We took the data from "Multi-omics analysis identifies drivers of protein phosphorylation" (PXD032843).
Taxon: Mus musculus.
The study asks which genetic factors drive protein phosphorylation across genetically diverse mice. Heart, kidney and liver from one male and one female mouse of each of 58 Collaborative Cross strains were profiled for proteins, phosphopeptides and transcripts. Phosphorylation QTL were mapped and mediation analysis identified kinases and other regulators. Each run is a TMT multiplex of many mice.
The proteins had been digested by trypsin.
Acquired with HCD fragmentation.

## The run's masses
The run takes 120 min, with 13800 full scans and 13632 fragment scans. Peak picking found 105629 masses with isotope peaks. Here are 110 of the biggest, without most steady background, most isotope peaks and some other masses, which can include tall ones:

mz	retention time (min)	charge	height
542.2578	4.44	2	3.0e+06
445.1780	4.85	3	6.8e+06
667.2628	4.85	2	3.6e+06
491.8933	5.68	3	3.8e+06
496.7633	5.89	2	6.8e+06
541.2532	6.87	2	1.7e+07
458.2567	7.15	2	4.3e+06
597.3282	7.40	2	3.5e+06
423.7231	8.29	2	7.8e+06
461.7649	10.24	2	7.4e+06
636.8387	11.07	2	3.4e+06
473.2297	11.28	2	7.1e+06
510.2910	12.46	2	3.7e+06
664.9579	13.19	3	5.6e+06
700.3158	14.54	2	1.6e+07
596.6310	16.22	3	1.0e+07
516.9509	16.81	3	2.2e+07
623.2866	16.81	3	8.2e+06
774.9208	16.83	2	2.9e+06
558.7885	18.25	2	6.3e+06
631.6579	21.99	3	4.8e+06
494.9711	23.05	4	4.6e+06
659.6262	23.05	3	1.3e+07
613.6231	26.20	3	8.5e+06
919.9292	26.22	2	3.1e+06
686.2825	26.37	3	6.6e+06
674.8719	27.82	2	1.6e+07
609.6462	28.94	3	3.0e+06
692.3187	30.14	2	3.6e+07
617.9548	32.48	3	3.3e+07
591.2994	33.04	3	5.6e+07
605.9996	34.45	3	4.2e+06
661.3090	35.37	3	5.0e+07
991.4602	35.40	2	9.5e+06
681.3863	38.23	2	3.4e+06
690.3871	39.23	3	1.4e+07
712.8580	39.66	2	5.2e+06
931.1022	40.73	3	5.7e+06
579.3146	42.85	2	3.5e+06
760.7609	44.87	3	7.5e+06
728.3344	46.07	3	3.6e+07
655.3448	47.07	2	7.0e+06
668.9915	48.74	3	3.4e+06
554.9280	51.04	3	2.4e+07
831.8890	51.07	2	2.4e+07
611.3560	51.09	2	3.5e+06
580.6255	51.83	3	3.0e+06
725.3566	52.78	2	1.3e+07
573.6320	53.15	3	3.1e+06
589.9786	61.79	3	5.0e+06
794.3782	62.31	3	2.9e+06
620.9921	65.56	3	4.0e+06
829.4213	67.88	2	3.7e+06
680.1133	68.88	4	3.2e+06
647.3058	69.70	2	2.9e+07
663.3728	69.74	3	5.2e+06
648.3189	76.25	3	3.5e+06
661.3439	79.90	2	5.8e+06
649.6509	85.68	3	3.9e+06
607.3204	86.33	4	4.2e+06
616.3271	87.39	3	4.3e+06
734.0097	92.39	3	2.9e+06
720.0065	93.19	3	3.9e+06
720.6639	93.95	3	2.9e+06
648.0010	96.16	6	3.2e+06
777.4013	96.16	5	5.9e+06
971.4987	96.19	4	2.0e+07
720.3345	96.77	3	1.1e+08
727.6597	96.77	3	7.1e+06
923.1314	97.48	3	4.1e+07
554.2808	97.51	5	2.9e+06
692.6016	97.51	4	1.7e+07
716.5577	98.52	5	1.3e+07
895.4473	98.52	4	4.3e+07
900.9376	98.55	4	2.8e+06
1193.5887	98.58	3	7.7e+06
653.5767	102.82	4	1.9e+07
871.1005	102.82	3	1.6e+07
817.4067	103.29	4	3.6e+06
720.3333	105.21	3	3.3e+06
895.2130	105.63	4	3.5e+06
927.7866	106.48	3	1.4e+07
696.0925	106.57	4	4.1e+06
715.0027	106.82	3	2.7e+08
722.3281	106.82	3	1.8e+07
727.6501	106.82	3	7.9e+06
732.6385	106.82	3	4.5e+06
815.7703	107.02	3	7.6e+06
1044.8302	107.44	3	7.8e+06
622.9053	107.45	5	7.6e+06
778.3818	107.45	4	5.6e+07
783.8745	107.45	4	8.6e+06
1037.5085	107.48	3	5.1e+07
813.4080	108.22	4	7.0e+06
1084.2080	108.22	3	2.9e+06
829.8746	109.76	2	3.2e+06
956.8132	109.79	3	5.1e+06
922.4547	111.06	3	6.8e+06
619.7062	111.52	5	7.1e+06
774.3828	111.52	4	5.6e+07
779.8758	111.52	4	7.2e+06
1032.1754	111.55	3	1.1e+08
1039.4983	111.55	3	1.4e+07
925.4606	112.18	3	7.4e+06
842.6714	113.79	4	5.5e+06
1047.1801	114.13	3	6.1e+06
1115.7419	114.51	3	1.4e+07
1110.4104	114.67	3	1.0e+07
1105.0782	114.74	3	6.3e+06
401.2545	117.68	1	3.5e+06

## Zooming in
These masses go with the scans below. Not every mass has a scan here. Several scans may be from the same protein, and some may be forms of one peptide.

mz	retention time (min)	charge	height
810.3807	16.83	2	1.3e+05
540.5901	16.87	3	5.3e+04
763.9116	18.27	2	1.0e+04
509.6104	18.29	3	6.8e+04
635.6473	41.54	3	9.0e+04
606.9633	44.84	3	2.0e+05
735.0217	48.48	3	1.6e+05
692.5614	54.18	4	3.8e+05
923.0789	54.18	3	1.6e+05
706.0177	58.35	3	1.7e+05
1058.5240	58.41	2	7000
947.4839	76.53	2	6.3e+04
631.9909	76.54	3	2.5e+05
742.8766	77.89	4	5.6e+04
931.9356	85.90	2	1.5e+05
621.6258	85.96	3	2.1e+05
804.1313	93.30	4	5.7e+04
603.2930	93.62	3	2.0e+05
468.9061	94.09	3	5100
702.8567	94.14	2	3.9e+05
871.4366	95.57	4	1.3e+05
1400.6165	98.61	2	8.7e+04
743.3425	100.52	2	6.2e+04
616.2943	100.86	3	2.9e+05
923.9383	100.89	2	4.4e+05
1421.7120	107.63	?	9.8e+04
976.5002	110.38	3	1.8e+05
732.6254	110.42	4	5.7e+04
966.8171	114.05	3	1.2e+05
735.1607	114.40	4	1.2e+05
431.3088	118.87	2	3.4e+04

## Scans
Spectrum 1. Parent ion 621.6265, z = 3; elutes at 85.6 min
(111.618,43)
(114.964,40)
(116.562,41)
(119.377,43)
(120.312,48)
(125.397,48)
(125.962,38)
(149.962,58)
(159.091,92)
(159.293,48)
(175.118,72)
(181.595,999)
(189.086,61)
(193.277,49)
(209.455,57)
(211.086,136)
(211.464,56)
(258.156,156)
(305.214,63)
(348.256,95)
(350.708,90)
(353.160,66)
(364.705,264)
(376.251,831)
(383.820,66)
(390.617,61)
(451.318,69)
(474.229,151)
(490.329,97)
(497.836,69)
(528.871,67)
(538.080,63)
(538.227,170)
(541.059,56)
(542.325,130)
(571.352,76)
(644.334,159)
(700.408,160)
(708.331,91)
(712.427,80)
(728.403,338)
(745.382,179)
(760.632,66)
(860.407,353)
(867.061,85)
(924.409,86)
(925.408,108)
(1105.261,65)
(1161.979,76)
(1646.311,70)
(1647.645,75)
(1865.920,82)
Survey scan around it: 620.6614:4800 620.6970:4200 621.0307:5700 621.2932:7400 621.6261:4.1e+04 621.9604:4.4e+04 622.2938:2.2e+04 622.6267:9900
Explained peaks: 175.118 -> y1 | 538.227 -> y4 | 708.331 -> y6 | 924.409 -> y8 | 376.251 -> b1 | 258.156 -> y2-CH4SO | 474.229 -> y4-CH4SO | 644.334 -> y6-CH4SO | 745.382 -> y7-CH4SO | 860.407 -> y8-CH4SO | 542.325 -> b3-H3PO4 | 728.403 -> b4-H3PO4 | 348.256 -> a1 | 159.091 -> imm. W | 305.214 -> tag ion
Peptide candidates: {"(tmtpro)-APS(ph)WIDTGLSEM(ox)R": "confident"}
Protein: Alpha-crystallin B chain (Cryab, P23927)

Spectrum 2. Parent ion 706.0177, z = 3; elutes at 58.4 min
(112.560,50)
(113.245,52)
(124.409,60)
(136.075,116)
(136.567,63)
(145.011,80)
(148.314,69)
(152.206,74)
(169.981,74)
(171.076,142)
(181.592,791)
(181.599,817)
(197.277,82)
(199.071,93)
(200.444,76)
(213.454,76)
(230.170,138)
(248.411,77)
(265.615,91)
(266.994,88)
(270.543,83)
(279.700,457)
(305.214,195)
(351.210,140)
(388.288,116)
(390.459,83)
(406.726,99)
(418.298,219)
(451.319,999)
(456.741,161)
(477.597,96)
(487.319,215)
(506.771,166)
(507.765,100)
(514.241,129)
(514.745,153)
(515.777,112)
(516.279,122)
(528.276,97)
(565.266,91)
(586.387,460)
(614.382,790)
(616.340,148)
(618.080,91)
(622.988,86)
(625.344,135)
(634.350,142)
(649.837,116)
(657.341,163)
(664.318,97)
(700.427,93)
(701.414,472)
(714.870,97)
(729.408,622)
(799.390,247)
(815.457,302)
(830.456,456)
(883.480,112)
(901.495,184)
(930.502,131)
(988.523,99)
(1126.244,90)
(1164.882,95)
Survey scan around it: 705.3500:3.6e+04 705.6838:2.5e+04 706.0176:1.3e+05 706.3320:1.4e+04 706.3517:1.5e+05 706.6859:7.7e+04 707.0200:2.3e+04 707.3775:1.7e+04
Explained peaks: 451.319 -> y1 | 614.382 -> y2 | 729.408 -> y3 | 830.456 -> y4 | 901.495 -> y5 | 988.523 -> y6 | 418.298 -> b1 | 799.390 -> b4 | 406.726 -> y4-H2O++ | 883.480 -> y5-H2O | 487.319 -> b2-H3PO4 | 586.387 -> b3-H3PO4 | 701.414 -> b4-H3PO4 | 815.457 -> b5-H3PO4 | 136.075 -> imm. Y | 305.214 -> tag ion
Peptide candidates: {"(tmtpro)-LS(ph)VDNNTSATDYK(tmtpro)": "confident"}
Protein: Supervillin (Svil, Q8K4L3)

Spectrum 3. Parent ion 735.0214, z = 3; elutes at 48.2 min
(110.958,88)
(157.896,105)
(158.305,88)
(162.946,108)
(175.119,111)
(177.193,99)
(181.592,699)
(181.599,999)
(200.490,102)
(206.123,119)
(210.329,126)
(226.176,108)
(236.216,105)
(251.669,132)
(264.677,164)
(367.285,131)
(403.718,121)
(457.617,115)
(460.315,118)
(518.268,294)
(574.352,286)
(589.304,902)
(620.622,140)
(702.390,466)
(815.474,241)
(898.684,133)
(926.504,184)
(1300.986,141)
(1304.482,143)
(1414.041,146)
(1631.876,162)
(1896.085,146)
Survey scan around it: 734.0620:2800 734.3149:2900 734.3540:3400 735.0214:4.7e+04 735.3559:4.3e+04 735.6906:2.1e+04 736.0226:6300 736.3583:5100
Explained peaks: 175.119 -> y1 | 518.268 -> y5 | 589.304 -> y6 | 702.390 -> y7 | 815.474 -> y8 | 926.504 -> y9-NH3 | 574.352 -> b3-H3PO4
Peptide candidates: {"(tmtpro)-TS(ph)VQTEDDQLIAGQSAR": "possible", "(tmtpro)-T(ph)SVQTEDDQLIAGQSAR": "unlikely", "(tmtpro)-TSVQT(ph)EDDQLIAGQSAR": "unlikely"}
Protein: Catenin alpha-1 (Ctnna1, P26231) (or a close relative)

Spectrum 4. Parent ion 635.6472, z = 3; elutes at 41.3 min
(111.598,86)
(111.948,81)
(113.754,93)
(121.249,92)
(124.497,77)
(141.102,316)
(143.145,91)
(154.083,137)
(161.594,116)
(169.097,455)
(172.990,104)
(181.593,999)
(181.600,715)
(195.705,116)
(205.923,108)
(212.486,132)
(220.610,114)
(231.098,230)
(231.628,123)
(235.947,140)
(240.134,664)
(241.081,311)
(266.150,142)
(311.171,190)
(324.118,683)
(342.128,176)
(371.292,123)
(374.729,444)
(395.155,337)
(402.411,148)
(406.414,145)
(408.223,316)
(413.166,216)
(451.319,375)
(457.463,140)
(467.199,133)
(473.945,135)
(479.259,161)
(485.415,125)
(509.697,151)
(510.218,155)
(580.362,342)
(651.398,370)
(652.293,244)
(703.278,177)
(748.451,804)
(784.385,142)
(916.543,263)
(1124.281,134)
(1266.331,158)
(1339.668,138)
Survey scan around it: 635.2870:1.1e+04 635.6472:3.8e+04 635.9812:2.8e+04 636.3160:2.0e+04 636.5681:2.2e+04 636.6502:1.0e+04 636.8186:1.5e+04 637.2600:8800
Explained peaks: 451.319 -> y1 | 580.362 -> y2 | 651.398 -> y3 | 748.451 -> y4 | 374.729 -> y4++ | 916.543 -> y6 | 241.081 -> b2-H3PO4 | 342.128 -> b3-H3PO4 | 413.166 -> b4-H3PO4 | 510.218 -> b5-H3PO4 | 652.293 -> b7-H3PO4 | 240.134 -> internal-APA | 266.150 -> internal-PAP | 311.171 -> internal-APAA | 408.223 -> internal-PAAPA | 479.259 -> internal-PAAPAA
Peptide candidates: {"(ac)-S(ph)ETAPAAPAAPAPAEK(tmtpro)": "likely", "(ac)-SET(ph)APAAPAAPAPAEK(tmtpro)": "unlikely"}
Protein: Histone H1.4 (H1-4, P43274)

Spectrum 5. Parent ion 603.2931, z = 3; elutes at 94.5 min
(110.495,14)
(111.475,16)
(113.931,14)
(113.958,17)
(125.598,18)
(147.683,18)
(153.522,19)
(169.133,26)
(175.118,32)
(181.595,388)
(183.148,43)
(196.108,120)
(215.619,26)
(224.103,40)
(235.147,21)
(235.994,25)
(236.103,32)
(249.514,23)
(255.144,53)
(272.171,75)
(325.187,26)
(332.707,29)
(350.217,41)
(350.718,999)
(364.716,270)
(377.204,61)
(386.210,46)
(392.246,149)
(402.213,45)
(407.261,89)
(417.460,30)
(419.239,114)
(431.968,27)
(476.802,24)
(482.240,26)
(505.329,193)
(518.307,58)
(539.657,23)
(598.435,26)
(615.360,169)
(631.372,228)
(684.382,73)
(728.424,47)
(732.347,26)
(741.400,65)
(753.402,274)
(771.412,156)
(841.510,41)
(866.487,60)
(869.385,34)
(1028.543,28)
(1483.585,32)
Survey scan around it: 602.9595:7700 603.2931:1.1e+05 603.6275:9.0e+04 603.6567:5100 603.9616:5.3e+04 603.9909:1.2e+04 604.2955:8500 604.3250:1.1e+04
Explained peaks: 175.118 -> y1 | 272.171 -> y2 | 386.210 -> y3 | 392.246 -> b1 | 505.329 -> b2 | 255.144 -> y2-NH3
Peptide candidates: {"(tmtpro)-SLVS(ph)MFC(cam)GRNPR": "confident"}
Protein: Uncharacterized protein (4930522N08Rik, Q9D526)

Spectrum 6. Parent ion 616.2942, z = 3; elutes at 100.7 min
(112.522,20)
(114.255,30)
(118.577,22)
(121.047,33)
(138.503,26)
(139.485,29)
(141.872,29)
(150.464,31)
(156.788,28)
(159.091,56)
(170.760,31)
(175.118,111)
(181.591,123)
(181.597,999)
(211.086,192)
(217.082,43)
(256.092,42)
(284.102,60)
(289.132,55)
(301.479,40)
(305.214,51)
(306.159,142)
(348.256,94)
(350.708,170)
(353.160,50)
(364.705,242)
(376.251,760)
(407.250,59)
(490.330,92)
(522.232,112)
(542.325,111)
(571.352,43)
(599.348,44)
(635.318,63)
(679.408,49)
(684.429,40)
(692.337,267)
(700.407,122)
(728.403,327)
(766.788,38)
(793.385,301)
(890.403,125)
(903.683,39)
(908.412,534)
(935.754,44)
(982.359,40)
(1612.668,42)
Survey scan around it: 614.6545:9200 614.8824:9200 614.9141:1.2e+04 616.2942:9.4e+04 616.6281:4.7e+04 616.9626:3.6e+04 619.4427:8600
Relative to scan 1, the neutral mass is about 16.00 Da lighter. Recurring here: scan 1's b1 and y1. Moved by the same mass: scan 1's y4 to 522.232, y6 to 692.337, y8 to 908.412.
Explained peaks: 175.118 -> y1 | 306.159 -> y2 | 522.232 -> y4 | 635.318 -> y5 | 692.337 -> y6 | 793.385 -> y7 | 908.412 -> y8 | 376.251 -> b1 | 289.132 -> y2-NH3 | 890.403 -> y8-H2O | 542.325 -> b3-H3PO4 | 728.403 -> b4-H3PO4 | 348.256 -> a1 | 217.082 -> internal-DT | 159.091 -> imm. W | 305.214 -> tag ion
Peptide candidates: {"(tmtpro)-APS(ph)WIDTGLSEMR": "confident"}
Protein: Alpha-crystallin B chain (Cryab, P23927)

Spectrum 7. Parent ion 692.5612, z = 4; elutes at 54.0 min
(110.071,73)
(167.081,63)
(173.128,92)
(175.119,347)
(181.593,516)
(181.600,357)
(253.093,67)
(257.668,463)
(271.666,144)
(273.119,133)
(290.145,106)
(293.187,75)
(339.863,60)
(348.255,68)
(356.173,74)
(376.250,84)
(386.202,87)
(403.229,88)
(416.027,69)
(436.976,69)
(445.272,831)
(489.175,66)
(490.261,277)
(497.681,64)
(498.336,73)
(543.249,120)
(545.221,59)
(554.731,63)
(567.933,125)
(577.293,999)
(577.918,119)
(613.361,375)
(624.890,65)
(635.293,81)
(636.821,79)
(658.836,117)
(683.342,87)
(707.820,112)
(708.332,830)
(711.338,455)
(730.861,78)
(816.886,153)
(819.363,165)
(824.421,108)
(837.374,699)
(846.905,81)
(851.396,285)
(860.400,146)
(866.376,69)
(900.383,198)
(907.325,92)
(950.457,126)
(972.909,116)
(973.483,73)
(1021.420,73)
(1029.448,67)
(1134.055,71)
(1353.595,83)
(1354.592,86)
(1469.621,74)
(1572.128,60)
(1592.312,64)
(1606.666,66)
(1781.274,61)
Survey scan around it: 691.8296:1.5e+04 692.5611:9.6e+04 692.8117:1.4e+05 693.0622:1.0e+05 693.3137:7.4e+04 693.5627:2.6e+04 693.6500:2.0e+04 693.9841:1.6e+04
Explained peaks: 175.119 -> y1 | 290.145 -> y2 | 403.229 -> y3 | 490.261 -> y4 | 577.293 -> y5 | 708.332 -> y6 | 837.374 -> y7 | 950.457 -> y8 | 1353.595 -> y13 | 900.383 -> y17++ | 376.250 -> b1 | 543.249 -> b2 | 711.338 -> b4 | 824.421 -> b5 | 707.820 -> b11++ | 273.119 -> y2-NH3 | 386.202 -> y3-NH3 | 819.363 -> y7-H2O | 445.272 -> b2-H3PO4 | 613.361 -> b4-H3PO4 | 658.836 -> b11-H3PO4++ | 730.861 -> b13-H3PO4++ | 816.886 -> b15-H3PO4++ | 860.400 -> b16-H3PO4++ | 348.255 -> a1 | 683.342 -> a4 | 253.093 -> internal-HD | 110.071 -> imm. H | 1354.592 -> y13 13C
Peptide candidates: {"(tmtpro)-AS(ph)PALGSGHHDGSGDSLEMSSLDR": "confident"}
Protein: Mitochondrial import receptor subunit TOM70 (Tomm70, Q9CZW5)

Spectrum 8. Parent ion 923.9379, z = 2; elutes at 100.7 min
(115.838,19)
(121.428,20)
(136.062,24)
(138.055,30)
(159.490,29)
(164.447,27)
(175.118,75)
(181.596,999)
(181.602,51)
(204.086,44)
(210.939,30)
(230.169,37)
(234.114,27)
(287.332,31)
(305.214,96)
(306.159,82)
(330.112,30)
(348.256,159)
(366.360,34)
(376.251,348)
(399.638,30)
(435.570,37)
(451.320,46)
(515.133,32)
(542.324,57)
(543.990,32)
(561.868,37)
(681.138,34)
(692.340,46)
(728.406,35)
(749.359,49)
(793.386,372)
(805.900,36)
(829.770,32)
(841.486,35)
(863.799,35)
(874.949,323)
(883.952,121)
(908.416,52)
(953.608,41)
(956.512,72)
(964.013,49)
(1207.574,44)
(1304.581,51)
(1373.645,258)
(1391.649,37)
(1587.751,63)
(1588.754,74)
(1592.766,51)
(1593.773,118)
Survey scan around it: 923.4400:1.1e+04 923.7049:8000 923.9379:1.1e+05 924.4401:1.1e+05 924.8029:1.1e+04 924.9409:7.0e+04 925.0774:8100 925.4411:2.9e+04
The same neutral mass as scan 6, at another charge and at about the same time. Recurring here: that scan's b1, y1, y2, y6, y7 and y8.
Explained peaks: 175.118 -> y1 | 306.159 -> y2 | 692.340 -> y6 | 793.386 -> y7 | 908.416 -> y8 | 1207.574 -> y10 | 376.251 -> b1 | 1373.645 -> y12-H3PO4 | 542.324 -> b3-H3PO4 | 728.406 -> b4-H3PO4 | 841.486 -> b5-H3PO4 | 956.512 -> b6-H3PO4 | 348.256 -> a1 | 874.949 -> parent-H3PO4++ | 305.214 -> tag ion
Peptide candidates: {"(tmtpro)-APS(ph)WIDTGLSEMR": "confident"}
Protein: Alpha-crystallin B chain (Cryab, P23927)

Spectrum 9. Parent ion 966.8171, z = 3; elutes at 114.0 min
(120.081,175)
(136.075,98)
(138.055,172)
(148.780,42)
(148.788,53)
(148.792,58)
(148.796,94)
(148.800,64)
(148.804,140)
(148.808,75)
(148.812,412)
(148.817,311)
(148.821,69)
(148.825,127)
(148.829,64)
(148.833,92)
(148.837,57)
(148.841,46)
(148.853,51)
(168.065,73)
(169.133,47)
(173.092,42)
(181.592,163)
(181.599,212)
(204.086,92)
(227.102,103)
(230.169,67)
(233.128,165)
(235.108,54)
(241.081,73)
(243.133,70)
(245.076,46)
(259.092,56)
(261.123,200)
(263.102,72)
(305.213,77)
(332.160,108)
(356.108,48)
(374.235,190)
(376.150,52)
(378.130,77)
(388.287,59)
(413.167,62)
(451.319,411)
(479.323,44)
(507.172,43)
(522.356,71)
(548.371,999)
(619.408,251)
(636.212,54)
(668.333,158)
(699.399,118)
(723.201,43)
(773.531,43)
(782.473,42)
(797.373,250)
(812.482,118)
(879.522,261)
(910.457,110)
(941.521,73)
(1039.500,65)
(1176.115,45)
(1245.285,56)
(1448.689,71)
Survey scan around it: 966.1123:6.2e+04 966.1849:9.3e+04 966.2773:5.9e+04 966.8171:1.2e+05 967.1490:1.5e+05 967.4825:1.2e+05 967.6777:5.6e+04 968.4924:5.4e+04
Explained peaks: 451.319 -> y1 | 548.371 -> y2 | 619.408 -> y3 | 782.473 -> y4 | 879.522 -> y5 | 668.333 -> b3 | 797.373 -> b4 | 910.457 -> b5 | 1039.500 -> b6 | 699.399 -> b4-H3PO4 | 812.482 -> b5-H3PO4 | 941.521 -> b6-H3PO4 | 233.128 -> internal-PY-CO | 235.108 -> internal-YA | 241.081 -> internal-EE-H2O | 243.133 -> internal-EL | 245.076 -> internal-ED | 259.092 -> internal-EE | 261.123 -> internal-PY | 263.102 -> internal-DF | 332.160 -> internal-PYA | 376.150 -> internal-DPY | 378.130 -> internal-DFD | 507.172 -> internal-EDFD | 120.081 -> imm. F | 136.075 -> imm. Y | 305.213 -> tag ion
Peptide candidates: {"(tmtpro)-S(ph)PVELEEDFDVIFDPYAPK(tmtpro)": "confident"}
Protein: Supervillin (Svil, Q8K4L3)

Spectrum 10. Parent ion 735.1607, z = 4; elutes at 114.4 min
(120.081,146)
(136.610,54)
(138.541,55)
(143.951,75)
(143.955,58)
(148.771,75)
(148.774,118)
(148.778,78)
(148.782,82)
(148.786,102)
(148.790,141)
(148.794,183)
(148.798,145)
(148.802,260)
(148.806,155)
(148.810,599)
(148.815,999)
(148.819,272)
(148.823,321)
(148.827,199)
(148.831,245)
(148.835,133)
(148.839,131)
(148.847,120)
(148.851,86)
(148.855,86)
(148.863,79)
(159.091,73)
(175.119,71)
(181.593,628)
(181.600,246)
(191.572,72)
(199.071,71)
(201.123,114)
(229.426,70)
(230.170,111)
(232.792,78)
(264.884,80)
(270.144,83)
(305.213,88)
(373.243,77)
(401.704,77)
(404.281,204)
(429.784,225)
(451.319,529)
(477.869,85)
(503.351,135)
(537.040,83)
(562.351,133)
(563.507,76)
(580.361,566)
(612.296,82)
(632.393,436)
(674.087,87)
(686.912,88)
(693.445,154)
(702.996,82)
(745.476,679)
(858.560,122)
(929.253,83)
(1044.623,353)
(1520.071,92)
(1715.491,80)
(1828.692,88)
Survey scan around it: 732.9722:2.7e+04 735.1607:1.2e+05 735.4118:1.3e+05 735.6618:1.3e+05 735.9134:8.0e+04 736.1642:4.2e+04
Explained peaks: 451.319 -> y1 | 580.361 -> y2 | 693.445 -> y3 | 404.281 -> b1 | 503.351 -> b2 | 632.393 -> b3 | 745.476 -> b4 | 858.560 -> b5 | 1044.623 -> b7 | 562.351 -> y2-H2O | 305.213 -> tag ion
Peptide candidates: {"(tmtpro)-VVELLADIVQNSSLEDSQIEK(tmtpro)": "probable"}
Protein: Cytochrome b-c1 complex subunit 1, mitochondrial (Uqcrc1, Q9CZ13)

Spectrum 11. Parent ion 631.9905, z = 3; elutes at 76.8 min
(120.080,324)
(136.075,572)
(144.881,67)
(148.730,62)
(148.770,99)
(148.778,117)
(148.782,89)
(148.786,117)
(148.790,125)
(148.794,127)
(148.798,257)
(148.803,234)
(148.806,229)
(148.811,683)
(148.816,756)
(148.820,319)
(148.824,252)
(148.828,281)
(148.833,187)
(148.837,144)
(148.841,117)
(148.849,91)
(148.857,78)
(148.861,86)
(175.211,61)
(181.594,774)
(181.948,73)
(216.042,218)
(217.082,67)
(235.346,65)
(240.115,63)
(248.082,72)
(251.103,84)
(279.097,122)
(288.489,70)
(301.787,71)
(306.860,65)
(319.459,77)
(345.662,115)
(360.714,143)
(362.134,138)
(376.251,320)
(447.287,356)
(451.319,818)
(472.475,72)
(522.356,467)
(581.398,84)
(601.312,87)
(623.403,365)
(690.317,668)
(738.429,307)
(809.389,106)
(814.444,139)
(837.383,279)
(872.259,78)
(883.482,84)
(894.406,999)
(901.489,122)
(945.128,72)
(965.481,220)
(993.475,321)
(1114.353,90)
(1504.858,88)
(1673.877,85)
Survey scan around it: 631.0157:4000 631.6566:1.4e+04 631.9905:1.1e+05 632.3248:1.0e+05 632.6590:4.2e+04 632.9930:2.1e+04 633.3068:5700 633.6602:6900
Explained peaks: 451.319 -> y1 | 522.356 -> y2 | 623.403 -> y3 | 738.429 -> y4 | 901.489 -> y5 | 376.251 -> b1 | 447.287 -> b2 | 690.317 -> b3 | 837.383 -> b4 | 894.406 -> b5 | 993.475 -> b6 | 360.714 -> y4-H2O++ | 883.482 -> y5-H2O | 809.389 -> a4 | 965.481 -> a6 | 217.082 -> internal-DT | 251.103 -> internal-YD-CO | 279.097 -> internal-YD | 120.080 -> imm. F | 136.075 -> imm. Y | 216.042 -> imm. Y(ph)
Peptide candidates: {"(tmtpro)-AAY(ph)FGVYDTAK(tmtpro)": "confident"}
Protein: ADP/ATP translocase 1 (Slc25a4, P48962)

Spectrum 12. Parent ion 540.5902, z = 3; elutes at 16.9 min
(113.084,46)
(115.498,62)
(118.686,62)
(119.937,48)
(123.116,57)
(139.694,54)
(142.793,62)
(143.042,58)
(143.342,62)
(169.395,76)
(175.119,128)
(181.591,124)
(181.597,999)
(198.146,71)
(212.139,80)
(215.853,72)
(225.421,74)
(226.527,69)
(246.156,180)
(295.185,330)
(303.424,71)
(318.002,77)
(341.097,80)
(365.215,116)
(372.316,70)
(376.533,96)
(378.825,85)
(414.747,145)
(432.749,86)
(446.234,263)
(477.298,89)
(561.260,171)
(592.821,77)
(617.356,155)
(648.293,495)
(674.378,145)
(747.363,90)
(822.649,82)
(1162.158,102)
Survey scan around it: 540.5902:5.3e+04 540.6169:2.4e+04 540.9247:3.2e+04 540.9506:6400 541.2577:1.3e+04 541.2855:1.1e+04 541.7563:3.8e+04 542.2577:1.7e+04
Explained peaks: 175.119 -> y1 | 246.156 -> y2 | 446.234 -> y4 | 561.260 -> y5 | 648.293 -> y6 | 747.363 -> y7 | 477.298 -> b2 | 617.356 -> b4-H3PO4 | 674.378 -> b5-H3PO4
Peptide candidates: {"(tmtpro)-TAS(ph)AGTVSDAEAR": "probable"}
Protein: Ras association (RalGDS/AF-6) and pleckstrin homology domains 1 (Raph1, F2Z3U3)

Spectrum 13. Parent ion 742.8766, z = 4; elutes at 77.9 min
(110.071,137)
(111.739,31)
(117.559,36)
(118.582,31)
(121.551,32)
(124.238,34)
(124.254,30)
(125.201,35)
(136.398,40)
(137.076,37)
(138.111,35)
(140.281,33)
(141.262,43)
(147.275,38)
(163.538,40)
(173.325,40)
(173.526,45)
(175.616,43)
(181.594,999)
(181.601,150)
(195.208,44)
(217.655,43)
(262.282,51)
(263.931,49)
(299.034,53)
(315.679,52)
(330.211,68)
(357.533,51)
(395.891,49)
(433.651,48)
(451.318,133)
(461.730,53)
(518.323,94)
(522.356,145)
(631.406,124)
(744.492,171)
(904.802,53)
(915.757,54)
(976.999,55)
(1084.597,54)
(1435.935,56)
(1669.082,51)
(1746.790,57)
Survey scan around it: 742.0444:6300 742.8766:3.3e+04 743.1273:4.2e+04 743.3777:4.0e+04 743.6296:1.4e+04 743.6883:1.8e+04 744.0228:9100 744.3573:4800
Explained peaks: 451.318 -> y1 | 522.356 -> y2 | 330.211 -> y3++ | 1084.597 -> y7 | 518.323 -> b2 | 631.406 -> b3 | 744.492 -> b4 | 110.071 -> imm. H
Peptide candidates: {"(tmtpro)-NVIIWGNHS(ph)STQYPDVNHAK(tmtpro)": "unlikely", "(tmtpro)-NVIIWGNHSS(ph)TQYPDVNHAK(tmtpro)": "unlikely", "(tmtpro)-NVIIWGNHSST(ph)QYPDVNHAK(tmtpro)": "unlikely", "(tmtpro)-NVIIWGNHSSTQY(ph)PDVNHAK(tmtpro)": "unlikely"}
Protein: Malate dehydrogenase, cytoplasmic (Mdh1, P14152)

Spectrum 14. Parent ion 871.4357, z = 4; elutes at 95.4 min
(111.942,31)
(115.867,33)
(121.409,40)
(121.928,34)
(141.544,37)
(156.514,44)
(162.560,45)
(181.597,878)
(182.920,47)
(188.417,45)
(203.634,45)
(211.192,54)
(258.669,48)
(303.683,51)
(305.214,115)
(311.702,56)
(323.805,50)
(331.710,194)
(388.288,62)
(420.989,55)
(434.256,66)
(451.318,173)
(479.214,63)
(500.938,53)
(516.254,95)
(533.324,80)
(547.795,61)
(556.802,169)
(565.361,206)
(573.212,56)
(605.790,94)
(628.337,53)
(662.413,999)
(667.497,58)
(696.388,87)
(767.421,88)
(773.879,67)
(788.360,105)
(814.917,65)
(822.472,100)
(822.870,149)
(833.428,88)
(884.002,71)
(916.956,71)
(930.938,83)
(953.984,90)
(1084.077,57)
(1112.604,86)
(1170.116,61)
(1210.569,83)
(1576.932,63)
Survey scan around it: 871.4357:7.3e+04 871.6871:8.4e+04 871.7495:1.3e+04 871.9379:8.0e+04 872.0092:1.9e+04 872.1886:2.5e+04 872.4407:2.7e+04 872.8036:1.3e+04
Explained peaks: 451.318 -> y1 | 565.361 -> y2 | 662.413 -> y3 | 331.710 -> y3++ | 434.256 -> b1 | 533.324 -> b2 | 788.360 -> b11++ | 930.938 -> b14++ | 1210.569 -> b8-H3PO4 | 605.790 -> b8-H3PO4++ | 822.870 -> b12-H2O++ | 953.984 -> b16-H3PO4++ | 305.214 -> tag ion
Peptide candidates: {"(tmtpro)-EVS(ph)SRPST(ph)PGLSVVSGISATSEDIPNK(tmtpro)": "unlikely", "(tmtpro)-EVSS(ph)RPST(ph)PGLSVVSGISATSEDIPNK(tmtpro)": "unlikely", "(tmtpro)-EVS(ph)S(ph)RPSTPGLSVVSGISATSEDIPNK(tmtpro)": "unlikely", "(tmtpro)-EVS(ph)SRPS(ph)TPGLSVVSGISATSEDIPNK(tmtpro)": "unlikely"}
Protein: GTPase-activating protein and VPS9 domain-containing protein 1 (Gapvd1, Q6PAR5), if the peptide is right

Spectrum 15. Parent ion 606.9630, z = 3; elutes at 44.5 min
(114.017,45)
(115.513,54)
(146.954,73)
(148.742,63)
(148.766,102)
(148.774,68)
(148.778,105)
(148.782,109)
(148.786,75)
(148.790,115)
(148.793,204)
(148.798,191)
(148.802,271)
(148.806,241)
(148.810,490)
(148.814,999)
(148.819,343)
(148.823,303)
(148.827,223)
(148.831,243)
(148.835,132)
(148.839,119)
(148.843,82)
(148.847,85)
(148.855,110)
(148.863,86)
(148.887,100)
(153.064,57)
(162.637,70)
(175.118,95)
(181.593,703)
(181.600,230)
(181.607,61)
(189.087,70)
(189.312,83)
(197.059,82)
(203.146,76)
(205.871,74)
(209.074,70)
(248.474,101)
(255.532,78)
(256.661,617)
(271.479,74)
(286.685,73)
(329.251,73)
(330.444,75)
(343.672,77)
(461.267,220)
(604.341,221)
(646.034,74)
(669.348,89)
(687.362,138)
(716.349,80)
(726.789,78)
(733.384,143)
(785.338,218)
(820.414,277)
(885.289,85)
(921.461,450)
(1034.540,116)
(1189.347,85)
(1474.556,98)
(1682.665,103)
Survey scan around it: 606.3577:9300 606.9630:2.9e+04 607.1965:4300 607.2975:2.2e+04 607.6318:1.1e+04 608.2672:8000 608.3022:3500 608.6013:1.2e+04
Explained peaks: 175.118 -> y1 | 604.341 -> y5 | 733.384 -> y6 | 820.414 -> y7 | 921.461 -> y8 | 1034.540 -> y9 | 785.338 -> b4 | 716.349 -> y6-NH3 | 461.267 -> b2-H3PO4 | 687.362 -> b4-H3PO4
Peptide candidates: {"(tmtpro)-SS(ph)PELTSESLTQR": "likely", "(tmtpro)-S(ph)SPELTSESLTQR": "unlikely"}
Protein: Supervillin (Svil, Q8K4L3)

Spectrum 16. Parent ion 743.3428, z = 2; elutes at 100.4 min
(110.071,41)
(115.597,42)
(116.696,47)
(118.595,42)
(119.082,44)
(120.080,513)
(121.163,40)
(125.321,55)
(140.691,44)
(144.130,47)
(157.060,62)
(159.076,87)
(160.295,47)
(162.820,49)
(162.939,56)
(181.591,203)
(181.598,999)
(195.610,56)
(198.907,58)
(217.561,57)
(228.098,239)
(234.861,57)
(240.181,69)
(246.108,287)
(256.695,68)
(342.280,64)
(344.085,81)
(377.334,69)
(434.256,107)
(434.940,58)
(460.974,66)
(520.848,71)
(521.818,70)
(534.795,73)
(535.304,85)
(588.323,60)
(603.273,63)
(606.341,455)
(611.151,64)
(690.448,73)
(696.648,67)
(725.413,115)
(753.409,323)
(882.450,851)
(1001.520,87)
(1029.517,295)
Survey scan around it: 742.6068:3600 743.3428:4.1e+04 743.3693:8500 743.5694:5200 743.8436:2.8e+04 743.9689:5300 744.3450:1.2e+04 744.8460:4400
Explained peaks: 344.085 -> y3 | 434.256 -> b1 | 535.304 -> b2 | 606.341 -> b3 | 753.409 -> b4 | 882.450 -> b5 | 1029.517 -> b6 | 159.076 -> y2-H2O | 246.108 -> y3-H3PO4 | 725.413 -> a4 | 1001.520 -> a6 | 120.080 -> imm. F
Peptide candidates: {"(tmtpro)-ETAFEFLS(ph)SA": "likely", "(tmtpro)-ETAFEFLSS(ph)A": "unlikely"}
Protein: Malate dehydrogenase, cytoplasmic (Mdh1, P14152)

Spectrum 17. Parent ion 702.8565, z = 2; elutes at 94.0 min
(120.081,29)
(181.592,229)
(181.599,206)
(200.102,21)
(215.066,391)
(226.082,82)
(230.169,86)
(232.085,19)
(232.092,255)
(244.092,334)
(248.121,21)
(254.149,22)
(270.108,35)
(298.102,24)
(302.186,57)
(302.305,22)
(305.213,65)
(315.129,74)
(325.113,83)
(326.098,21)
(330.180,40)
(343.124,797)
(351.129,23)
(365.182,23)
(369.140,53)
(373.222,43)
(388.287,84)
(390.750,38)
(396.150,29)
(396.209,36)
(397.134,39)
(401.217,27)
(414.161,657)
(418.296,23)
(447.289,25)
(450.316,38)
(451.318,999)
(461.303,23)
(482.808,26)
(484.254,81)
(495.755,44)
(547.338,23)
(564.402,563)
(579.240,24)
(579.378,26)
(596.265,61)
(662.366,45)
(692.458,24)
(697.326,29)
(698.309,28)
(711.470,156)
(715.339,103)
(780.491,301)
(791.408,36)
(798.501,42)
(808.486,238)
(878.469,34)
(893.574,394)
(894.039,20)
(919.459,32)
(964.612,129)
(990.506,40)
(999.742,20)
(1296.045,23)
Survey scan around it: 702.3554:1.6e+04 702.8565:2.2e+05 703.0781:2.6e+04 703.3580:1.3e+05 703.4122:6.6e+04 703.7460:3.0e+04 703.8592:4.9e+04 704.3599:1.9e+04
Explained peaks: 451.318 -> y1 | 564.402 -> y2 | 711.470 -> y3 | 878.469 -> y4 | 215.066 -> b2 | 343.124 -> b3 | 414.161 -> b4 | 780.491 -> y4-H3PO4 | 390.750 -> y4-H3PO4++ | 893.574 -> y5-H3PO4 | 447.289 -> y5-H3PO4++ | 964.612 -> y6-H3PO4 | 482.808 -> y6-H3PO4++ | 325.113 -> b3-H2O | 326.098 -> b3-NH3 | 396.150 -> b4-H2O | 397.134 -> b4-NH3 | 596.265 -> b6-H3PO4 | 315.129 -> a3 | 200.102 -> internal-QA | 244.092 -> internal-DQ | 120.081 -> imm. F | 305.213 -> tag ion
Peptide candidates: {"(ac)-GDQALS(ph)FLK(tmtpro)": "confident"}
Protein: ADP/ATP translocase 1 (Slc25a4, P48962)
Likely co-fragmented peptide: (tmtpro)-IEDEQALALQLQK(tmtpro), charge 3, m/z 703.08; its peaks: 547.338 -> b2 | 579.378 -> y2 | 662.366 -> b3 | 692.458 -> y3 | 791.408 -> b4 | 990.506 -> b6

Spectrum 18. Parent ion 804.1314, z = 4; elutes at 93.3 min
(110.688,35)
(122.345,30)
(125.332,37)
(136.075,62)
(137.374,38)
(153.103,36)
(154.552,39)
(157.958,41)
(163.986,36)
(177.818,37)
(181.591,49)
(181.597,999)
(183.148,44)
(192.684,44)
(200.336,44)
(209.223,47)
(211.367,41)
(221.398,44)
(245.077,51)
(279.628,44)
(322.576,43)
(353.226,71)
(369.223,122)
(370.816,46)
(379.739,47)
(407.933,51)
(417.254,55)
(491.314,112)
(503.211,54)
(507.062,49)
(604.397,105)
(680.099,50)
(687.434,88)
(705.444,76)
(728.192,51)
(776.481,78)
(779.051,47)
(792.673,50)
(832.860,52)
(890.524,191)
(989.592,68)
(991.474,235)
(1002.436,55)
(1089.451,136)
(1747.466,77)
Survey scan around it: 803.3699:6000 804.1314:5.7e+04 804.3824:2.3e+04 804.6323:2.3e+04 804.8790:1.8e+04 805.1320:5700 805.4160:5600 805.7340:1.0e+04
Explained peaks: 369.223 -> y3 | 1089.451 -> y9 | 491.314 -> b2 | 604.397 -> b3 | 705.444 -> b4 | 776.481 -> b5 | 890.524 -> b7 | 989.592 -> b8 | 991.474 -> y9-H3PO4 | 687.434 -> b4-H2O | 136.075 -> imm. Y
Peptide candidates: {"(tmtpro)-SVLTAGGVSGEELDENYVPMNPNS(ph)PPR": "probable"}
Protein: GRB2-associated-binding protein 1 (Gab1, Q9QYY0)

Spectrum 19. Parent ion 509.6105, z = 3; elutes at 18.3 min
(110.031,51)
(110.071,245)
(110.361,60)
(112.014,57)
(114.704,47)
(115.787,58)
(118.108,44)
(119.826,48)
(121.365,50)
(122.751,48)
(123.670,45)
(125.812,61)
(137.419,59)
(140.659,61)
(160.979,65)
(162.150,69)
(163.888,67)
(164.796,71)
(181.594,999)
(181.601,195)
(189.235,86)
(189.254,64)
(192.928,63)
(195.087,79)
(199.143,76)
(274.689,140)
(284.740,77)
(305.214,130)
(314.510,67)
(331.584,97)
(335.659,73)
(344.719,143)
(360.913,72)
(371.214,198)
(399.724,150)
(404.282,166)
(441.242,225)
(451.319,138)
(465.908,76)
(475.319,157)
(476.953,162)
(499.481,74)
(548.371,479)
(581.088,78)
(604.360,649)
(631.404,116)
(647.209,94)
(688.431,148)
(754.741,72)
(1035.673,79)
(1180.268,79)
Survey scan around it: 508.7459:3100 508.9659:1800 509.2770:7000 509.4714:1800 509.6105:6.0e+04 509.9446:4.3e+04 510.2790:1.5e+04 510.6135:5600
Explained peaks: 451.319 -> y1 | 548.371 -> y2 | 274.689 -> y2++ | 404.282 -> b1 | 475.319 -> b2 | 604.360 -> b3 | 371.214 -> b4++ | 399.724 -> b5++ | 631.404 -> y3-H3PO4 | 688.431 -> y4-H3PO4 | 344.719 -> y4-H3PO4++ | 441.242 -> b6-H3PO4++ | 476.953 -> parent-H3PO4+++ | 195.087 -> internal-HG | 110.071 -> imm. H | 305.214 -> tag ion
Peptide candidates: {"(tmtpro)-VAEHGT(ph)PK(tmtpro)": "confident"}
Protein: Rho guanine nucleotide exchange factor 12 (Arhgef12, Q8R4H2)

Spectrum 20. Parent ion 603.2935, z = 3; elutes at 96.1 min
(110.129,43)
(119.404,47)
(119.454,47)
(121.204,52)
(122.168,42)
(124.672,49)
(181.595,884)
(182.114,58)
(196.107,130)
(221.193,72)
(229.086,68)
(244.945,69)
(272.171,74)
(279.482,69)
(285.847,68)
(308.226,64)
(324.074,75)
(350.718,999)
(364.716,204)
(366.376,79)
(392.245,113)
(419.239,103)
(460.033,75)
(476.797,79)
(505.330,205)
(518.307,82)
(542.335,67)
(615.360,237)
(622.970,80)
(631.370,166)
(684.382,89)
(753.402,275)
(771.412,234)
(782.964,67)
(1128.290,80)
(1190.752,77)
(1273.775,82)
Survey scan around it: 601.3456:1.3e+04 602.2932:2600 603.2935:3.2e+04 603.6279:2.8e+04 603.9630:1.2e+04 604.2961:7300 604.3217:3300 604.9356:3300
Same precursor as scan 5, but 2 min later. The peaks in common include that scan's b1, b2 and y2.
Explained peaks: 272.171 -> y2 | 392.245 -> b1 | 505.330 -> b2 | 771.412 -> b4
Peptide candidates: {"(tmtpro)-SLVS(ph)MFC(cam)GRNPR": "probable"}
Protein: Uncharacterized protein (4930522N08Rik, Q9D526)

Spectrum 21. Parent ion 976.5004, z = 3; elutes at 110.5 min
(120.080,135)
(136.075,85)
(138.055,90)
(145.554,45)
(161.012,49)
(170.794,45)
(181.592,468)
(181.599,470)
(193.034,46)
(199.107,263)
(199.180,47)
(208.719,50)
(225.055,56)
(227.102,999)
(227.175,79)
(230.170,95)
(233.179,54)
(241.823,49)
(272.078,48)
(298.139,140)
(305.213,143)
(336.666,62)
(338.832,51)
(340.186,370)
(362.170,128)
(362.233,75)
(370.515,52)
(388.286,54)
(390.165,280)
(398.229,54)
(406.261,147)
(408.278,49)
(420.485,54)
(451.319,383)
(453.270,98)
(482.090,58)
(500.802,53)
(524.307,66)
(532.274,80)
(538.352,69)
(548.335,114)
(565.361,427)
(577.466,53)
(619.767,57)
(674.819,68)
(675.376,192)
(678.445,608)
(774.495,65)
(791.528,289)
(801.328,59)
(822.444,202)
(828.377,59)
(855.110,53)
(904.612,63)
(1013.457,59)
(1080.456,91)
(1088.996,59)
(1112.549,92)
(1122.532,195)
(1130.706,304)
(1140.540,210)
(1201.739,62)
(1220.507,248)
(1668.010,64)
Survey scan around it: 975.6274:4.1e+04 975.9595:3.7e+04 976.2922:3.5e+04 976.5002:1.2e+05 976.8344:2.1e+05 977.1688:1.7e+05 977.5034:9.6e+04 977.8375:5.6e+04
Explained peaks: 451.319 -> y1 | 565.361 -> y2 | 678.445 -> y3 | 791.528 -> y4 | 904.612 -> y5 | 1130.706 -> y7 | 1201.739 -> y8 | 406.261 -> b1 | 1080.456 -> b5 | 548.335 -> y2-NH3 | 774.495 -> y4-NH3 | 675.376 -> b3-H3PO4 | 822.444 -> b4-H3PO4 | 1140.540 -> b7-H3PO4 | 1220.507 -> b7-H2O | 298.139 -> internal-APE | 340.186 -> internal-PEI | 390.165 -> internal-PEY | 453.270 -> internal-PEII | 120.080 -> imm. F | 136.075 -> imm. Y | 305.213 -> tag ion
Peptide candidates: {"(tmtpro)-TWT(ph)FC(cam)GTPEYVAPEIILNK(tmtpro)": "confident"}
Protein: cGMP-dependent protein kinase 1 (Prkg1, P0C605)

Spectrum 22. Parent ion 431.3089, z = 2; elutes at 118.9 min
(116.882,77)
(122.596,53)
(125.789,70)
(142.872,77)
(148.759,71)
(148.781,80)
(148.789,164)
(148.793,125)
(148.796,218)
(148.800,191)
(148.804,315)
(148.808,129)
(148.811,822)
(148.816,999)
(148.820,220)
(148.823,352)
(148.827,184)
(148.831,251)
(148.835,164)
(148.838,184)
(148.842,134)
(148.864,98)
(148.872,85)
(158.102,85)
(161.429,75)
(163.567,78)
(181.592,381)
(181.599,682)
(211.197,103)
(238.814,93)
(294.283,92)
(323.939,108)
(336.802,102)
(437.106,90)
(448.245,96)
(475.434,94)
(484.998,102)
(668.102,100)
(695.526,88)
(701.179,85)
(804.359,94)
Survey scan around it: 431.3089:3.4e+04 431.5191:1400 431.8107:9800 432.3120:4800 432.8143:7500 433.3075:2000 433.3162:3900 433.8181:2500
Explained peaks: none made
Peptide candidates: unidentified

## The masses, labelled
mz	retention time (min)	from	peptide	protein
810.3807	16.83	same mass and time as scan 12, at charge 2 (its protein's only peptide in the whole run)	(tmtpro)-TAS(ph)AGTVSDAEAR	Raph1 (rests on one peptide)
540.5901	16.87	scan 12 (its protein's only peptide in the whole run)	(tmtpro)-TAS(ph)AGTVSDAEAR	Raph1 (rests on one peptide)
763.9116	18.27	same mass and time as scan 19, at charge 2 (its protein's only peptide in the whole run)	(tmtpro)-VAEHGT(ph)PK(tmtpro)	Arhgef12 (rests on one peptide)
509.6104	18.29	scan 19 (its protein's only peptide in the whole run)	(tmtpro)-VAEHGT(ph)PK(tmtpro)	Arhgef12 (rests on one peptide)
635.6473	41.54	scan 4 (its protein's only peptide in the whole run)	(ac)-S(ph)ETAPAAPAAPAPAEK(tmtpro) (site uncertain)	H1-4 (rests on one peptide)
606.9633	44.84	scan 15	(tmtpro)-SS(ph)PELTSESLTQR (site uncertain)	Svil
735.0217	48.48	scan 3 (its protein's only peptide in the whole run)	(tmtpro)-TS(ph)VQTEDDQLIAGQSAR (site uncertain)	Ctnna1 (or a close relative) (rests on one peptide)
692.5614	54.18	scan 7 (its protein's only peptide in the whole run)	(tmtpro)-AS(ph)PALGSGHHDGSGDSLEMSSLDR	Tomm70 (rests on one peptide)
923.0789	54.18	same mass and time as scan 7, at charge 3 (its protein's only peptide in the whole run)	(tmtpro)-AS(ph)PALGSGHHDGSGDSLEMSSLDR	Tomm70 (rests on one peptide)
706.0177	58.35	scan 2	(tmtpro)-LS(ph)VDNNTSATDYK(tmtpro)	Svil
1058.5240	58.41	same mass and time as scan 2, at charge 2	(tmtpro)-LS(ph)VDNNTSATDYK(tmtpro)	Svil
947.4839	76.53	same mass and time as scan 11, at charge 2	(tmtpro)-AAY(ph)FGVYDTAK(tmtpro)	Slc25a4
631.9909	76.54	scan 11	(tmtpro)-AAY(ph)FGVYDTAK(tmtpro)	Slc25a4
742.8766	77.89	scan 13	(tmtpro)-NVIIWGNHS(ph)STQYPDVNHAK(tmtpro) (site uncertain)	Mdh1
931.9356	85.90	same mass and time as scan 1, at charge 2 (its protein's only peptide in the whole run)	(tmtpro)-APS(ph)WIDTGLSEM(ox)R	Cryab (rests on one peptide)
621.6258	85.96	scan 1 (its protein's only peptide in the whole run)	(tmtpro)-APS(ph)WIDTGLSEM(ox)R	Cryab (rests on one peptide)
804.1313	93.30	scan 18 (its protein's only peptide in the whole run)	(tmtpro)-SVLTAGGVSGEELDENYVPMNPNS(ph)PPR	Gab1 (rests on one peptide)
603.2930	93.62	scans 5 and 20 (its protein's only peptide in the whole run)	(tmtpro)-SLVS(ph)MFC(cam)GRNPR	Uncharacterized protein (Q9D526) (rests on one peptide)
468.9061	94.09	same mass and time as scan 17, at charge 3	(ac)-GDQALS(ph)FLK(tmtpro)	Slc25a4
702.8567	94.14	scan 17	(ac)-GDQALS(ph)FLK(tmtpro)	Slc25a4
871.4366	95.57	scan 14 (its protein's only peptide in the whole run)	(tmtpro)-EVS(ph)SRPST(ph)PGLSVVSGISATSEDIPNK(tmtpro) (only a guess)	Gapvd1, if the peptide is right (rests on one peptide)
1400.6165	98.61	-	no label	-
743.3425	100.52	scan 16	(tmtpro)-ETAFEFLS(ph)SA (site uncertain)	Mdh1
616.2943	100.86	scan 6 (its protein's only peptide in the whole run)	(tmtpro)-APS(ph)WIDTGLSEMR	Cryab (rests on one peptide)
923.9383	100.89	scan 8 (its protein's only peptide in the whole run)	(tmtpro)-APS(ph)WIDTGLSEMR	Cryab (rests on one peptide)
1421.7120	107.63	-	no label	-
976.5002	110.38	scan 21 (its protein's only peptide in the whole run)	(tmtpro)-TWT(ph)FC(cam)GTPEYVAPEIILNK(tmtpro)	Prkg1 (rests on one peptide)
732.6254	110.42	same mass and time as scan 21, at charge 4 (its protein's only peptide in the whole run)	(tmtpro)-TWT(ph)FC(cam)GTPEYVAPEIILNK(tmtpro)	Prkg1 (rests on one peptide)
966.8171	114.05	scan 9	(tmtpro)-S(ph)PVELEEDFDVIFDPYAPK(tmtpro)	Svil
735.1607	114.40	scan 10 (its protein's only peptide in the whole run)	(tmtpro)-VVELLADIVQNSSLEDSQIEK(tmtpro)	Uqcrc1 (rests on one peptide)
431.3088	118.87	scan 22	no label	-

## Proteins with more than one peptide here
- Scans 2, 9 and 15: 3 peptides of Supervillin (Svil, Q8K4L3). These scans cover residues 299-311, 856-868 and 1278-1296 of its 2170 residues.
- Scans 11 and 17: 2 peptides of ADP/ATP translocase 1 (Slc25a4, P48962). These scans cover residues 2-10 and 189-199 of its 298 residues.
- Scans 13 and 16: 2 peptides of Malate dehydrogenase, cytoplasmic (Mdh1, P14152). These scans cover residues 180-199 and 325-334 of its 334 residues.